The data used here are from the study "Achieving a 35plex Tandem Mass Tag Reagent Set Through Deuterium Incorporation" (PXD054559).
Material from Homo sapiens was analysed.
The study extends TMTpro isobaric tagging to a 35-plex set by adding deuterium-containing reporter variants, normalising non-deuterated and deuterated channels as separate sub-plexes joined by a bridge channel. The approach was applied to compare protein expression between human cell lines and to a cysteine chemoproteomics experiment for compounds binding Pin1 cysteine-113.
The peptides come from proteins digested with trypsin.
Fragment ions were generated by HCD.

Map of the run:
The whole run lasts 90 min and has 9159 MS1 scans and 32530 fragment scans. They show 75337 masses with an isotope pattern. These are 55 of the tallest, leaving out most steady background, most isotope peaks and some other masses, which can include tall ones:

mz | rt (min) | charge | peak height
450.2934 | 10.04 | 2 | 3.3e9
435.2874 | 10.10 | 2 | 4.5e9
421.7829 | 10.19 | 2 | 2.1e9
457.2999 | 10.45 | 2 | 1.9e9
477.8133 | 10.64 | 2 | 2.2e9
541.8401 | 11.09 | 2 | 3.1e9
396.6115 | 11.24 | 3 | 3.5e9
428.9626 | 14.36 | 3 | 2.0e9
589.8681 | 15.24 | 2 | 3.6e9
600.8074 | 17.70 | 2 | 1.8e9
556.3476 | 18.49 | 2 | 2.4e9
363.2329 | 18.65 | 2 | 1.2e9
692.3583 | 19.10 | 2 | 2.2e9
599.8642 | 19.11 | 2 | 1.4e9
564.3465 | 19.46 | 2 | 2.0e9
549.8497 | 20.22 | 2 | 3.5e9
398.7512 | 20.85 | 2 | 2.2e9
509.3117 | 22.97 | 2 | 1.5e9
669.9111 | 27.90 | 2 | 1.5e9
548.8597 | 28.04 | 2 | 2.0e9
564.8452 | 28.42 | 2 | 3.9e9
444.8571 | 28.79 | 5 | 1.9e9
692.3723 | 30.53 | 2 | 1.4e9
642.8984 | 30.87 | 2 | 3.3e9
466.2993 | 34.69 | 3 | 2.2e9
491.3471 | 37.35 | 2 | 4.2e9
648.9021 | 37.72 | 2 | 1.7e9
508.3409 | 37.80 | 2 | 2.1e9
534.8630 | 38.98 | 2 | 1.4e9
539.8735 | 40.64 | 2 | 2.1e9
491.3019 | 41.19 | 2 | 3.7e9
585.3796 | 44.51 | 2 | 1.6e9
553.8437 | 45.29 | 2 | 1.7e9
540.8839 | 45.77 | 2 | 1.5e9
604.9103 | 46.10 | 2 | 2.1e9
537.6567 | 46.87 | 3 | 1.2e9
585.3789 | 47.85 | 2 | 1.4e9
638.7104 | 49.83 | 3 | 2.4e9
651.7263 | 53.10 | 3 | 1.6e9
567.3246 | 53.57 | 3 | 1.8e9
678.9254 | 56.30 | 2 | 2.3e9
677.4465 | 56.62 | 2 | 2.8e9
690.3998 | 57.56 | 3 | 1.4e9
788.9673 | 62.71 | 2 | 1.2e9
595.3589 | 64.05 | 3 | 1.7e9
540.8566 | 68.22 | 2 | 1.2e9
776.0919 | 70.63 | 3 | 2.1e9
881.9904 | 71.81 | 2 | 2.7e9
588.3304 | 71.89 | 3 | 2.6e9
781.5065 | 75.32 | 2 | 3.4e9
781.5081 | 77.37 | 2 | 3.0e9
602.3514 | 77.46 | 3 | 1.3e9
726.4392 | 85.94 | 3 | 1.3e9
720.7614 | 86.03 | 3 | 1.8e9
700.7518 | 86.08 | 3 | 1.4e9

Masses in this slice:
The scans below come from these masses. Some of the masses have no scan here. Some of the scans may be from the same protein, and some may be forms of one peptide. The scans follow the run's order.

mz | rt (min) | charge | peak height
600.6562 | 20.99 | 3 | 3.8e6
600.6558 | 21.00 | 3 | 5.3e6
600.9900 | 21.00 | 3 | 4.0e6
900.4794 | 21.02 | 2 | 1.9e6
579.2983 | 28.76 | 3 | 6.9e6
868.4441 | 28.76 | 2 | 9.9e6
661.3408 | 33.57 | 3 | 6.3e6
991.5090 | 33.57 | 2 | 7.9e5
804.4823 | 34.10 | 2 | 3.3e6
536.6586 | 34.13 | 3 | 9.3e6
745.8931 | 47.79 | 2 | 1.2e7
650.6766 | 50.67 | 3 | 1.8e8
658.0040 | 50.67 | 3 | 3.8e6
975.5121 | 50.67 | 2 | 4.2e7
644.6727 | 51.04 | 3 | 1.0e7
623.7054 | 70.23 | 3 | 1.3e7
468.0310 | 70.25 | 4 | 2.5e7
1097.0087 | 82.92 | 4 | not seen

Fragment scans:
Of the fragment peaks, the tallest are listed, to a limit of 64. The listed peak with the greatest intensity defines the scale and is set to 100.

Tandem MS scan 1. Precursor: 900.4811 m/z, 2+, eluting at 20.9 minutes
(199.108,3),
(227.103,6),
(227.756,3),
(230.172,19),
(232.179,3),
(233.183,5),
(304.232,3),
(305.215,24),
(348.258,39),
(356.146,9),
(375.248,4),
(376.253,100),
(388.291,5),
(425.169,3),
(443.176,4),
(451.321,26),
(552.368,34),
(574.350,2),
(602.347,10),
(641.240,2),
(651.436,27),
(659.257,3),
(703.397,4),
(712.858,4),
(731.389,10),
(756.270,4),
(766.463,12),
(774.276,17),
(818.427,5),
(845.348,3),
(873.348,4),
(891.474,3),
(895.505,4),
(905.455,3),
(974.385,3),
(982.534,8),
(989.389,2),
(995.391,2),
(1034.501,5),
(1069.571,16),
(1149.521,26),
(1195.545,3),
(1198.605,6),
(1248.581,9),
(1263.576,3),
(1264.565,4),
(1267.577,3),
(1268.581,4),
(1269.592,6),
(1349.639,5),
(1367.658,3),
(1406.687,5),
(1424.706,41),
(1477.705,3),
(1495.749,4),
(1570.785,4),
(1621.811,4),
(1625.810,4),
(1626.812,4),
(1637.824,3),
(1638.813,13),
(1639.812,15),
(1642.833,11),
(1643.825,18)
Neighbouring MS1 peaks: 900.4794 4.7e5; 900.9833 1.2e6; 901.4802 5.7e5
Assignment: [TMTpro]-APEESSEDVTK[TMTpro]
Certainty: near certain, 99%
Source protein: DDB1- and CUL4-associated factor 6 (DCAF6, Q58WW2)
Ion assignments: 199.108 [int. PE-28], 227.103 [int. PE], 305.215 [cleaved tag], 348.258 [a1], 356.146 [int. PEE], 376.253 [b1], 443.176 [int. PEES], 451.321 [y1], 552.368 [y2], 574.350 [a3], 602.347 [b3], 651.436 [y3], 659.257 [int. PEESSE], 703.397 [a4], 712.858 [y10^2+], 731.389 [b4], 766.463 [y4], 818.427 [b5], 891.474 [p-18^2+], 895.505 [y5], 905.455 [b6], 982.534 [y6], 1034.501 [b7], 1069.571 [y7], 1149.521 [b8], 1198.605 [y8], 1248.581 [b9], 1349.639 [b10], 1406.687 [y10-18], 1424.706 [y10]

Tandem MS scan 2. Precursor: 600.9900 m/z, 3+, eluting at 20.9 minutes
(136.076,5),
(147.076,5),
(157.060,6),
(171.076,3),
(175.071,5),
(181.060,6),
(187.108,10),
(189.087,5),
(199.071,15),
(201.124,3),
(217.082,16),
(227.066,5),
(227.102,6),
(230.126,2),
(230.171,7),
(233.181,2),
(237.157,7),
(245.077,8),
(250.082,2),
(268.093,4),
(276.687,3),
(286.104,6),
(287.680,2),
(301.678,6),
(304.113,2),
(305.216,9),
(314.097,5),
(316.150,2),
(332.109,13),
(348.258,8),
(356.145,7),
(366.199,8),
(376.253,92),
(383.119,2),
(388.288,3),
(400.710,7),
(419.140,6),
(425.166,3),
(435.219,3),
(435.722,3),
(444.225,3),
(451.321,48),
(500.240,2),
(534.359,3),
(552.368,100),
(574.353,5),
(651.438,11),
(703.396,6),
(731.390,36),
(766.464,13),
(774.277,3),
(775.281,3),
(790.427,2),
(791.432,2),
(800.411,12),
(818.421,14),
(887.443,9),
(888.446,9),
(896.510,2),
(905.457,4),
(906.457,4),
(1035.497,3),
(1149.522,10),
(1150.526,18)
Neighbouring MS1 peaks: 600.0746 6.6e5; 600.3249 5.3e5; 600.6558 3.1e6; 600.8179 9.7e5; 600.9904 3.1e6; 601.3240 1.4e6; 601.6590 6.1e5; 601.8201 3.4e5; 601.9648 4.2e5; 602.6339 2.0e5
Assignment: [TMTpro]-APEESSEDVTK[TMTpro] as its M+1 isotope
Certainty: near certain, 99%
Source protein: DDB1- and CUL4-associated factor 6 (DCAF6, Q58WW2)
Ion assignments: 147.076 [int. SS-28], 157.060 [int. SS-18], 175.071 [int. SS], 189.087 [int. ES-28], 199.071 [int. ES-18], 201.124 [int. VT], 217.082 [int. ES], 227.066 [int. ED-18], 227.102 [int. PE], 245.077 [int. ED], 276.687 [y2^2+], 286.104 [int. ESS-18], 304.113 [int. ESS], 305.216 [cleaved tag], 314.097 [int. SED-18], 316.150 [int. DVT], 332.109 [int. SED], 348.258 [a1], 356.145 [int. PEE], 376.253 [b1], 419.140 [int. SSED], 451.321 [y1], 534.359 [y2-18], 552.368 [y2], 574.353 [a3], 651.438 [y3], 703.396 [a4], 731.390 [b4], 766.464 [y4], 790.427 [a5], 791.432 [a5 isotope], 800.411 [b5-18], 818.421 [b5], 887.443 [b6-18], 888.446 [b6-18 isotope], 905.457 [b6], 906.457 [b6 isotope], 1149.522 [b8], 1150.526 [b8 isotope]

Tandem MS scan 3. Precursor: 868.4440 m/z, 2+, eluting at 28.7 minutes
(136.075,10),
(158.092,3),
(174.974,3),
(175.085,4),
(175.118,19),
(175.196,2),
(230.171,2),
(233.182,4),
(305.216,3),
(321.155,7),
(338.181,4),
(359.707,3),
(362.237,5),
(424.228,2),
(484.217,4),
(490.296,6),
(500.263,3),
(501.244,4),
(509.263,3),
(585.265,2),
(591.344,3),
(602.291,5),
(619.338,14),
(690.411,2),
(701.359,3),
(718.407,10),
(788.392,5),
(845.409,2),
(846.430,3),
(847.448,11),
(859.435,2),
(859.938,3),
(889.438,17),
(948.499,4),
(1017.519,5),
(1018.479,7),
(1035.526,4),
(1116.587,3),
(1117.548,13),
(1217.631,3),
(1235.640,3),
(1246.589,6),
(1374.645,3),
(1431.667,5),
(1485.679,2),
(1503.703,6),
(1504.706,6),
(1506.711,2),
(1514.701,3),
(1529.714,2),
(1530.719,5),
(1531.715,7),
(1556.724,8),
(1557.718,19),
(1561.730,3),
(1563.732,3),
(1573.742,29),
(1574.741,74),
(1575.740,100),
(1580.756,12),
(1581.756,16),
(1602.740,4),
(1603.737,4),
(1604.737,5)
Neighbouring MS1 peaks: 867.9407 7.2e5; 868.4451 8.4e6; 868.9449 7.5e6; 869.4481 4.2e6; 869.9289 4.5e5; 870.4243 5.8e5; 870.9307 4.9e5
Assignment: [TMTpro]-GQEVETSVTYYR
Certainty: near certain, 99%
Source protein: Cytochrome b5 type B (CYB5B, O43169)
Ion assignments: 136.075 [imm Y], 158.092 [y1-17], 175.118 [y1], 305.216 [cleaved tag], 321.155 [y2-17], 338.181 [y2], 362.237 [b1], 484.217 [y3-17], 490.296 [b2], 501.244 [y3], 585.265 [y4-17], 591.344 [a3], 602.291 [y4], 619.338 [b3], 690.411 [a4], 701.359 [y5], 718.407 [b4], 788.392 [y6], 847.448 [b5], 859.435 [p-18^2+], 859.938 [p-18^2+ isotope], 889.438 [y7], 948.499 [b6], 1017.519 [b7-18], 1018.479 [y8], 1035.526 [b7], 1116.587 [b8-18], 1117.548 [y9], 1217.631 [b9-18], 1235.640 [b9], 1246.589 [y10], 1374.645 [y11]

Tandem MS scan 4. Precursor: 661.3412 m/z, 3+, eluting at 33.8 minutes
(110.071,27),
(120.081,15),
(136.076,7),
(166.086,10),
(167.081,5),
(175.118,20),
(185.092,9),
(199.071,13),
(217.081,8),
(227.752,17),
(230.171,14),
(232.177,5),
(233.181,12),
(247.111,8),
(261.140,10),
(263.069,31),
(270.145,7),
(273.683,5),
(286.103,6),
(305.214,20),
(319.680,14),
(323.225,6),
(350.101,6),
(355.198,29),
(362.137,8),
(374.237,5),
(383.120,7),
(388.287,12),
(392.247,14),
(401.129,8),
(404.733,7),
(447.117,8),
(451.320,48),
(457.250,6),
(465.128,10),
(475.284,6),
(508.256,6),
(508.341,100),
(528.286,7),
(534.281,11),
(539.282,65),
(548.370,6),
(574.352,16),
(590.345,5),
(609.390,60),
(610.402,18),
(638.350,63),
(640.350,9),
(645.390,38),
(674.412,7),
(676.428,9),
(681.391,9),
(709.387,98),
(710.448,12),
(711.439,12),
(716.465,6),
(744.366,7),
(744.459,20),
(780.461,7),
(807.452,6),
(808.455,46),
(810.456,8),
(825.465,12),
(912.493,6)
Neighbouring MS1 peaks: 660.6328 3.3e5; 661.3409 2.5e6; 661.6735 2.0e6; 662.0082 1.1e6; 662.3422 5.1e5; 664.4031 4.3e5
Assignment: [TMTpro]-SM[Oxidation]VAVM[Oxidation]DSDTTGK[TMTpro]
Certainty: near certain, 99%
Source protein: Calpain small subunit 1 (CAPNS1, P04632)
Ion assignments: 199.071 [int. DT-18], 217.081 [int. DT], 247.111 [int. M[Oxidation]V], 263.069 [int. M[Oxidation]D], 305.214 [cleaved tag], 350.101 [int. M[Oxidation]DS], 362.137 [int. VM[Oxidation]D], 392.247 [b1], 451.320 [y1], 465.128 [int. M[Oxidation]DSD], 475.284 [b2-64], 508.341 [y2], 539.282 [b2], 574.352 [b3-64], 609.390 [y3], 638.350 [b3], 645.390 [b4-64], 681.391 [a4], 709.387 [b4], 744.459 [b5-64], 780.461 [a5], 807.452 [y5-18], 808.455 [b5], 825.465 [y5], 912.493 [y6]

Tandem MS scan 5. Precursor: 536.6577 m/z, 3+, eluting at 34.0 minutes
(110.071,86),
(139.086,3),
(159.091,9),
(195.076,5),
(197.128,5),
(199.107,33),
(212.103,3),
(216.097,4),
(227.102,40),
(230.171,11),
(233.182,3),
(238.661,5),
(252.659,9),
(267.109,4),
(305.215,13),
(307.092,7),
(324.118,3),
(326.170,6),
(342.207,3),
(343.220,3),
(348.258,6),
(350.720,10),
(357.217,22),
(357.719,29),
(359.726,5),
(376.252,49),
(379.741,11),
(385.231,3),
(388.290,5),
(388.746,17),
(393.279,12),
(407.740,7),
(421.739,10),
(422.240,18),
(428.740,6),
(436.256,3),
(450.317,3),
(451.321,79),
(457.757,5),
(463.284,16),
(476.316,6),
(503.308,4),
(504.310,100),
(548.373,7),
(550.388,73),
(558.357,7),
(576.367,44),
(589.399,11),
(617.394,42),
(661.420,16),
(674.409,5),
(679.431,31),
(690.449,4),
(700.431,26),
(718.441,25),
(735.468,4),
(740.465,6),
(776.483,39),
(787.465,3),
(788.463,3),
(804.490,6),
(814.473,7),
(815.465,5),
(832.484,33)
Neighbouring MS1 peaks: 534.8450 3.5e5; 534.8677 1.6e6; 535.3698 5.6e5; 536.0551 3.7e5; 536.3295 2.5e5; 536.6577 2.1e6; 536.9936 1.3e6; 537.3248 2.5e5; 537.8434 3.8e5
Assignment: [TMTpro]-AQLTNPEVK[TMTpro]
Certainty: near certain, 99%
Source protein: Plexin-A1 (PLXNA1, Q9UIW2)
Ion assignments: 199.107 [int. PE-28], 212.103 [int. NP], 216.097 [int. TN], 227.102 [int. PE], 305.215 [cleaved tag], 326.170 [int. PEV], 348.258 [a1], 376.252 [b1], 379.741 [y4-18^2+], 388.746 [y4^2+], 451.321 [y1], 476.316 [a2], 504.310 [b2], 550.388 [y2], 589.399 [a3], 617.394 [b3], 661.420 [y3-18], 679.431 [y3], 690.449 [a4], 700.431 [b4-18], 718.441 [b4], 776.483 [y4], 804.490 [p^2+], 814.473 [b5-18], 815.465 [b5-17], 832.484 [b5]

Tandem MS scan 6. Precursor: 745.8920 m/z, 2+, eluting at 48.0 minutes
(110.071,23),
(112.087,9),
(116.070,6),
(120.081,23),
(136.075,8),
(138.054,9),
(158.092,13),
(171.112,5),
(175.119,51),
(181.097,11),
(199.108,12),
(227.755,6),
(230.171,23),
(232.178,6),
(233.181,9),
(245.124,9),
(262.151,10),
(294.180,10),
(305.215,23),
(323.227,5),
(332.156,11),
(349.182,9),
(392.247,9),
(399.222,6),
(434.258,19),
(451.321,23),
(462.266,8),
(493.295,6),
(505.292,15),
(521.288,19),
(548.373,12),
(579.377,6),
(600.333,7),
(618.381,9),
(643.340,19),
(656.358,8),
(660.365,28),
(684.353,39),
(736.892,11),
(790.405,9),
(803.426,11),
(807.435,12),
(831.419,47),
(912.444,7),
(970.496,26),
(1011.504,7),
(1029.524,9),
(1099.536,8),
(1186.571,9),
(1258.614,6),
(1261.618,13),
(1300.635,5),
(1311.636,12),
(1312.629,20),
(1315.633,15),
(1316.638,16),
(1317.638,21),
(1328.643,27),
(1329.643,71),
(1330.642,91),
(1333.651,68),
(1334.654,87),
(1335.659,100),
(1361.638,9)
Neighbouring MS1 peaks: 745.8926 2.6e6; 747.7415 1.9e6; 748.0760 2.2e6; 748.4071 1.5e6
Assignment: [TMTpro]-SEYFPTLSSR
Certainty: near certain, 99%
Source protein: Plexin-A1 (PLXNA1, Q9UIW2) (or a close relative)
Ion assignments: 112.087 [imm R-17], 120.081 [imm F], 136.075 [imm Y], 158.092 [y1-17], 175.119 [y1], 245.124 [y2-17], 262.151 [y2], 305.215 [cleaved tag], 332.156 [y3-17], 349.182 [y3], 392.247 [b1], 399.222 [int. PTLS], 462.266 [y4], 493.295 [a2], 521.288 [b2], 643.340 [y6-17], 656.358 [a3], 660.365 [y6], 684.353 [b3], 736.892 [p-18^2+], 790.405 [y7-17], 803.426 [a4], 807.435 [y7], 831.419 [b4], 970.496 [y8], 1011.504 [b6-18], 1029.524 [b6], 1099.536 [y9]

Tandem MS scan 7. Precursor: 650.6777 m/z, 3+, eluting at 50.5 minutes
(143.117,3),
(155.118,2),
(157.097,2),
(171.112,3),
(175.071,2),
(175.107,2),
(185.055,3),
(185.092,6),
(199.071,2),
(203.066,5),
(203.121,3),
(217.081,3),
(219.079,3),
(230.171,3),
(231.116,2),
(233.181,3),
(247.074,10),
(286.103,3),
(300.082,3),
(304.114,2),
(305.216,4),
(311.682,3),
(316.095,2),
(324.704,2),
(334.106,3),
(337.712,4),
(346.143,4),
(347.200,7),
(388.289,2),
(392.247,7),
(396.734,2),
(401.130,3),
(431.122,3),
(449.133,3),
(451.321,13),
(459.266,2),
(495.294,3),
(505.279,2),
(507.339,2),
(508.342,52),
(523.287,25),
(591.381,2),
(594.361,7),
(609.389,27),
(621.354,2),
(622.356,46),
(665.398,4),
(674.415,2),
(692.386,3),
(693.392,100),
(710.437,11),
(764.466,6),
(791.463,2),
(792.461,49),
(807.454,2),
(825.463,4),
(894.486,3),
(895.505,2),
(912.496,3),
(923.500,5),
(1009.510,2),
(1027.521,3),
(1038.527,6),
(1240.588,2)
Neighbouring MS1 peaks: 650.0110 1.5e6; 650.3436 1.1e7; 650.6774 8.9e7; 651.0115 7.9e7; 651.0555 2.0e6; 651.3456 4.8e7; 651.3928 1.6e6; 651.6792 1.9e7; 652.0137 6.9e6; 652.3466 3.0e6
Compared with scan 4, the neutral mass is about 31.99 Da lighter. The peaks in common include that scan's b1, y1, y2, y3, y5 and y6.
Assignment: [TMTpro]-SMVAVMDSDTTGK[TMTpro]
Certainty: near certain, 99%
Source protein: Calpain small subunit 1 (CAPNS1, P04632)
Ion assignments: 143.117 [int. VA-28], 171.112 [int. VA], 175.071 [int. DS-28], 185.055 [int. DS-18], 199.071 [int. DT-18], 203.066 [int. DS], 203.121 [int. MV-28], 217.081 [int. DT], 219.079 [int. MD-28], 231.116 [int. MV], 247.074 [int. MD], 286.103 [int. SDT-18], 304.114 [int. SDT], 305.216 [cleaved tag], 316.095 [int. MDS-18], 334.106 [int. MDS], 346.143 [int. VMD], 392.247 [b1], 449.133 [int. MDSD], 451.321 [y1], 495.294 [a2], 505.279 [b2-18], 508.342 [y2], 523.287 [b2], 591.381 [y3-18], 594.361 [a3], 609.389 [y3], 622.356 [b3], 665.398 [a4], 693.392 [b4], 710.437 [y4], 764.466 [a5], 792.461 [b5], 807.454 [y5-18], 825.463 [y5], 894.486 [y6-18], 895.505 [a6], 912.496 [y6], 923.500 [b6], 1009.510 [y7-18], 1027.521 [y7], 1038.527 [b7], 1240.588 [b9]

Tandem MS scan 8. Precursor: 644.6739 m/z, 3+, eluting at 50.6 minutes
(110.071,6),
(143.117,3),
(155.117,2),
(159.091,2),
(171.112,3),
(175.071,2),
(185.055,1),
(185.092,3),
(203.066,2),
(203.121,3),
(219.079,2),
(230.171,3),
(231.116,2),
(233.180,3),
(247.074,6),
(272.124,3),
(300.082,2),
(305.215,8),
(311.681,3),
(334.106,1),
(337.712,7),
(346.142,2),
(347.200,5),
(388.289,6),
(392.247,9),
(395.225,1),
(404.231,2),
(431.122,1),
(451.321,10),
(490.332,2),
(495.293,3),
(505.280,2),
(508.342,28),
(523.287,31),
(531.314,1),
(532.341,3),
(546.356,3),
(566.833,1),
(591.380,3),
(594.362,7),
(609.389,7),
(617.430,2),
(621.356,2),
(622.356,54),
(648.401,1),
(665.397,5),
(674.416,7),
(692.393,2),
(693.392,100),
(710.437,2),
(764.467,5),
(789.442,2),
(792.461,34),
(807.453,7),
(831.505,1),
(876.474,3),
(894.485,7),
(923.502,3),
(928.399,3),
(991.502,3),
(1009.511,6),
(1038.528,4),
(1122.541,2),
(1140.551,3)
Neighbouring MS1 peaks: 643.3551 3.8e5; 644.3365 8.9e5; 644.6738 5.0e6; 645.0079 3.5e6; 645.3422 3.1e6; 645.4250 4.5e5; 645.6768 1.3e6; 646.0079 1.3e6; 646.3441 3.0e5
Assignment: [TMTpro]-SMVAVMDSD[Dehydrated]TTGK[TMTpro]
Certainty: toss-up, 45%
Other candidates: [TMTpro]-SMVAVMDSDT[Dehydrated]TGK[TMTpro], toss-up, 40%
Too few site-determining ions to place the modification firmly.
Source protein: Calpain small subunit 1 (CAPNS1, P04632)
Ion assignments (top candidate): 143.117 [int. VA-28], 171.112 [int. VA], 175.071 [int. DS-28], 185.055 [int. SD[Dehydrated]], 203.066 [int. DS], 203.121 [int. MV-28], 219.079 [int. MD-28], 231.116 [int. MV], 247.074 [int. MD], 300.082 [int. DSD[Dehydrated]], 305.215 [cleaved tag], 334.106 [int. MDS], 346.142 [int. VMD], 392.247 [b1], 395.225 [y5-18^2+], 404.231 [y5^2+], 431.122 [int. MDSD[Dehydrated]], 451.321 [y1], 490.332 [y2-18], 495.293 [a2], 505.280 [b2-18], 508.342 [y2], 523.287 [b2], 591.380 [y3-18], 594.362 [a3], 609.389 [y3], 622.356 [b3], 665.397 [a4], 693.392 [b4], 710.437 [y4], 764.467 [a5], 789.442 [y5-18], 792.461 [b5], 807.453 [y5], 876.474 [y6-18], 894.485 [y6], 923.502 [b6], 991.502 [y7-18], 1009.511 [y7], 1038.528 [b7], 1122.541 [y8-18], 1140.551 [y8]

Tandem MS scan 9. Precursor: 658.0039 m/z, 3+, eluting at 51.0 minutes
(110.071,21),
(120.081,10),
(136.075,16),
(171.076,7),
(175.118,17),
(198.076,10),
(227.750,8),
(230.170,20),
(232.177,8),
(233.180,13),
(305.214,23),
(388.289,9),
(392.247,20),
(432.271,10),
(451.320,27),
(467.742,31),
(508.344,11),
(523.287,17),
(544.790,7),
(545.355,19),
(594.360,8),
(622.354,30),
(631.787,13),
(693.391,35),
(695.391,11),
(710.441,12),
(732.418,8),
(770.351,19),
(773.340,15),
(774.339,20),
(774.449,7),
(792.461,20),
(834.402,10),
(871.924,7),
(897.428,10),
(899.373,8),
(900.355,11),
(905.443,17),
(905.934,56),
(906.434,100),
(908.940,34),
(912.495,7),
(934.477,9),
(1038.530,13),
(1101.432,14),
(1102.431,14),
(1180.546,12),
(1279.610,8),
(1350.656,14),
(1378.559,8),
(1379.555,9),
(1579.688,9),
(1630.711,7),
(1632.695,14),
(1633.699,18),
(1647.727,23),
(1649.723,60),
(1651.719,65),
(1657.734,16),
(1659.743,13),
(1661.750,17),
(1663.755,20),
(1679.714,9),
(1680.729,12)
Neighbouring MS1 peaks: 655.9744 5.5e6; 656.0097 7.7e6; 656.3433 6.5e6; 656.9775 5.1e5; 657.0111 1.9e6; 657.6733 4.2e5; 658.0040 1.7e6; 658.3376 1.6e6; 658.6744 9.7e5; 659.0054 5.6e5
Relative to scan 7, the neutral mass is about 21.98 Da heavier. Shared peaks include scan 7's b2, b3, b4, b5, b7, y1, y2 and y4. Shifted by that mass: that scan's y6 to 934.477.
Assignment: [TMTpro]-SMVAVMDSDTTGK[TMTpro] + a sodium ion in place of a proton (+21.982 Da) (site open)
Certainty: very likely, 90%
Source protein: Calpain small subunit 1 (CAPNS1, P04632)
Ion assignments: 305.214 [cleaved tag], 392.247 [b1], 451.320 [y1], 467.742 [y6^2+], 508.344 [y2], 523.287 [b2], 594.360 [a3], 622.354 [b3], 693.391 [b4], 710.441 [y4], 774.449 [b5-18], 792.461 [b5], 934.477 [y6], 1038.530 [b7], 1180.546 [y8], 1279.610 [y9], 1350.656 [y10]

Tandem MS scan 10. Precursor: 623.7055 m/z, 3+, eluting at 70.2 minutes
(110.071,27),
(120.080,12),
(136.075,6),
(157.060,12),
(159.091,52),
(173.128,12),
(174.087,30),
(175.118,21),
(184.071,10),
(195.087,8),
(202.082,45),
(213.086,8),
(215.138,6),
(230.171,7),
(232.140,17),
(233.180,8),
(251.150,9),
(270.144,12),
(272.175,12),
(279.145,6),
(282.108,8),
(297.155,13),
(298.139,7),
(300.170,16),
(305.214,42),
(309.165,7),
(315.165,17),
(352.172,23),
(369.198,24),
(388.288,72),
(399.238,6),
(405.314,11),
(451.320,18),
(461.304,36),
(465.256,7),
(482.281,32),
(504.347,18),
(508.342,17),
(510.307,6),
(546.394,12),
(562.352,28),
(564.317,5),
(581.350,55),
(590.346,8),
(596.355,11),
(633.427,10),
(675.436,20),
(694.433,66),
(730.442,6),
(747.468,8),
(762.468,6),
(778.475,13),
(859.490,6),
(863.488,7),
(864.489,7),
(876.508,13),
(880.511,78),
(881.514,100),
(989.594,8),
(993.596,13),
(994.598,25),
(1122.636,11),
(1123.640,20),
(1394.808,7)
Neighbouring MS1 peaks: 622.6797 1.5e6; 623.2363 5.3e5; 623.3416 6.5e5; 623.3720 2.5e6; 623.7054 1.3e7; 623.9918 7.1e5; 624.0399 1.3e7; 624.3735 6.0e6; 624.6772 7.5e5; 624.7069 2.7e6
Assignment: NSLK[TMTpro]ELWLVIHGR
Certainty: near certain, 99%
Source protein: Cytochrome b5 type B (CYB5B, O43169)
Ion assignments: 110.071 [imm H], 159.091 [imm W], 174.087 [a2], 175.118 [y1], 184.071 [b2-18], 195.087 [int. HG], 202.082 [b2], 232.140 [y2], 251.150 [int. IH], 272.175 [int. LW-28], 297.155 [b3-18], 298.139 [b3-17], 300.170 [int. LW], 305.214 [cleaved tag], 315.165 [b3], 352.172 [y3-17], 369.198 [y3], 399.238 [int. WLV], 465.256 [y4-17], 482.281 [y4], 546.394 [int. LK[TMTpro]], 562.352 [int. K[TMTpro]E], 581.350 [y5], 633.427 [int. SLK[TMTpro]], 675.436 [int. LK[TMTpro]E], 694.433 [y6], 730.442 [b4-17], 747.468 [b4], 762.468 [int. SLK[TMTpro]E], 863.488 [y7-17], 864.489 [y7-17 isotope], 876.508 [b5], 880.511 [y7], 989.594 [b6], 993.596 [y8], 1122.636 [y9]

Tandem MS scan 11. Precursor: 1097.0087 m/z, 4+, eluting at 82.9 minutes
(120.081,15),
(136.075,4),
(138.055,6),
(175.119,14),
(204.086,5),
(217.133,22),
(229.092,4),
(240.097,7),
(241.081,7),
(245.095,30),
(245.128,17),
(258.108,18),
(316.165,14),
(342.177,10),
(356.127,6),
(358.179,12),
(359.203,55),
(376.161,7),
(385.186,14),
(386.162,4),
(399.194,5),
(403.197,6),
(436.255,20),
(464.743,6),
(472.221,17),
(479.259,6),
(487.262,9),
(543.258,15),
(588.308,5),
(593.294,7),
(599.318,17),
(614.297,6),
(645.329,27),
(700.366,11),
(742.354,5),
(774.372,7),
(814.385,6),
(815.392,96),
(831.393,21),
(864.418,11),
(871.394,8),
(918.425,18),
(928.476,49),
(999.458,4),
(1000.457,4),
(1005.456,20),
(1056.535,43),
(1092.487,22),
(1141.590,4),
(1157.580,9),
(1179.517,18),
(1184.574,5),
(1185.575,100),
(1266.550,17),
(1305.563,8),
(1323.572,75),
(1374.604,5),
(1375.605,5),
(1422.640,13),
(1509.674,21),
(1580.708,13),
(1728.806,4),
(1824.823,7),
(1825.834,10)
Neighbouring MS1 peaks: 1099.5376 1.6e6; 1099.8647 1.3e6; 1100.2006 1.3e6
Assignment: [TMTpro]-MYTDIQEPM[Oxidation]LNAAQEQFGGNPFASVGSSSSSGEGTQPSR as its M+2 isotope
Certainty: very likely, 85%
Other candidates: [TMTpro]-MYTDIQEPM[Oxidation]LNAAQEQFGGN[Deamidated]PFASVGSSSSSGEGTQPSR as its M+1 isotope, long shot, 5%
Either deamidation, or the instrument picked a heavier isotope.
Source protein: Ubiquilin-2 (UBQLN2, Q9UHD9)
Ion assignments (top candidate): 120.081 [imm F], 136.075 [imm Y], 175.119 [y1], 217.133 [int. PF-28], 229.092 [int. GGN], 240.097 [int. QE-18], 245.095 [int. PM[Oxidation]], 245.128 [int. PF], 258.108 [int. QE], 316.165 [int. PFA], 342.177 [y3-17], 358.179 [int. PM[Oxidation]L], 359.203 [y3], 376.161 [int. FGGN], 403.197 [int. PFAS], 436.255 [b1], 472.221 [int. PM[Oxidation]LN], 487.262 [y4], 543.258 [int. PM[Oxidation]LNA], 588.308 [y5], 599.318 [b2], 614.297 [int. PM[Oxidation]LNAA], 645.329 [y6], 700.366 [b3], 774.372 [y7], 815.392 [b4], 831.393 [y8], 918.425 [y9], 928.476 [b5], 1005.456 [y10], 1056.535 [b6], 1092.487 [y11], 1157.580 [a7], 1179.517 [y12], 1185.575 [b7], 1266.550 [y13], 1305.563 [y14-18], 1323.572 [y14], 1422.640 [y15], 1509.674 [y16], 1580.708 [y17], 1824.823 [y19], 1825.834 [y19 isotope]

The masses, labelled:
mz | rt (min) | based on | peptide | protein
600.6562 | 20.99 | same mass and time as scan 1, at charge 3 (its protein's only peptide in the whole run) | [TMTpro]-APEESSEDVTK[TMTpro] | DCAF6 (rests on one peptide)
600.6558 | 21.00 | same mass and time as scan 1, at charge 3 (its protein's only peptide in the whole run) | [TMTpro]-APEESSEDVTK[TMTpro] | DCAF6 (rests on one peptide)
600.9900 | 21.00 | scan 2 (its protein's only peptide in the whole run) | [TMTpro]-APEESSEDVTK[TMTpro] as its M+1 isotope | DCAF6 (rests on one peptide)
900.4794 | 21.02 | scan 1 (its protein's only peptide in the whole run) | [TMTpro]-APEESSEDVTK[TMTpro] | DCAF6 (rests on one peptide)
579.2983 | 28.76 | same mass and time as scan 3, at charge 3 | [TMTpro]-GQEVETSVTYYR | CYB5B
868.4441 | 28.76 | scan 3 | [TMTpro]-GQEVETSVTYYR | CYB5B
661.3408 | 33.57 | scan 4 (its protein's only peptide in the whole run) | [TMTpro]-SM[Oxidation]VAVM[Oxidation]DSDTTGK[TMTpro] | CAPNS1 (rests on one peptide)
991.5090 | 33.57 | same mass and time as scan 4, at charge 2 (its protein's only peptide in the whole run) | [TMTpro]-SM[Oxidation]VAVM[Oxidation]DSDTTGK[TMTpro] | CAPNS1 (rests on one peptide)
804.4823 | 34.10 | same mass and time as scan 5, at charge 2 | [TMTpro]-AQLTNPEVK[TMTpro] | PLXNA1
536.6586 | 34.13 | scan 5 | [TMTpro]-AQLTNPEVK[TMTpro] | PLXNA1
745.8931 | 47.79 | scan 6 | [TMTpro]-SEYFPTLSSR | PLXNA1 (or a close relative)
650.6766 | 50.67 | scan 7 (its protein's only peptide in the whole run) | [TMTpro]-SMVAVMDSDTTGK[TMTpro] | CAPNS1 (rests on one peptide)
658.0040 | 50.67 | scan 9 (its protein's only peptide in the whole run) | [TMTpro]-SMVAVMDSDTTGK[TMTpro] and a sodium ion in place of a proton (+21.982 Da), position not fixed by the fragments | CAPNS1 (rests on one peptide)
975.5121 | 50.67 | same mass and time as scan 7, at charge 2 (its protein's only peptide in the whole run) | [TMTpro]-SMVAVMDSDTTGK[TMTpro] | CAPNS1 (rests on one peptide)
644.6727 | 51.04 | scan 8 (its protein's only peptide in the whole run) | [TMTpro]-SMVAVMDSD[Dehydrated]TTGK[TMTpro] (site uncertain) | CAPNS1 (rests on one peptide)
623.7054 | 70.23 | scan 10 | NSLK[TMTpro]ELWLVIHGR | CYB5B
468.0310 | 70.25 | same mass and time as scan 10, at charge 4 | NSLK[TMTpro]ELWLVIHGR | CYB5B
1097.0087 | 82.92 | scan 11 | [TMTpro]-MYTDIQEPM[Oxidation]LNAAQEQFGGNPFASVGSSSSSGEGTQPSR as its M+2 isotope | UBQLN2

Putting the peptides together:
- Scans 3 and 10: 2 peptides of Cytochrome b5 type B (CYB5B, O43169). These scans cover residues 17-28 and 36-48 of its 150 residues.
- Scans 5 and 6: 2 peptides of Plexin-A1 (PLXNA1, Q9UIW2). These scans cover residues 195-204 and 1033-1041 of its 1896 residues. 1 of the peptides could also come from a close relative.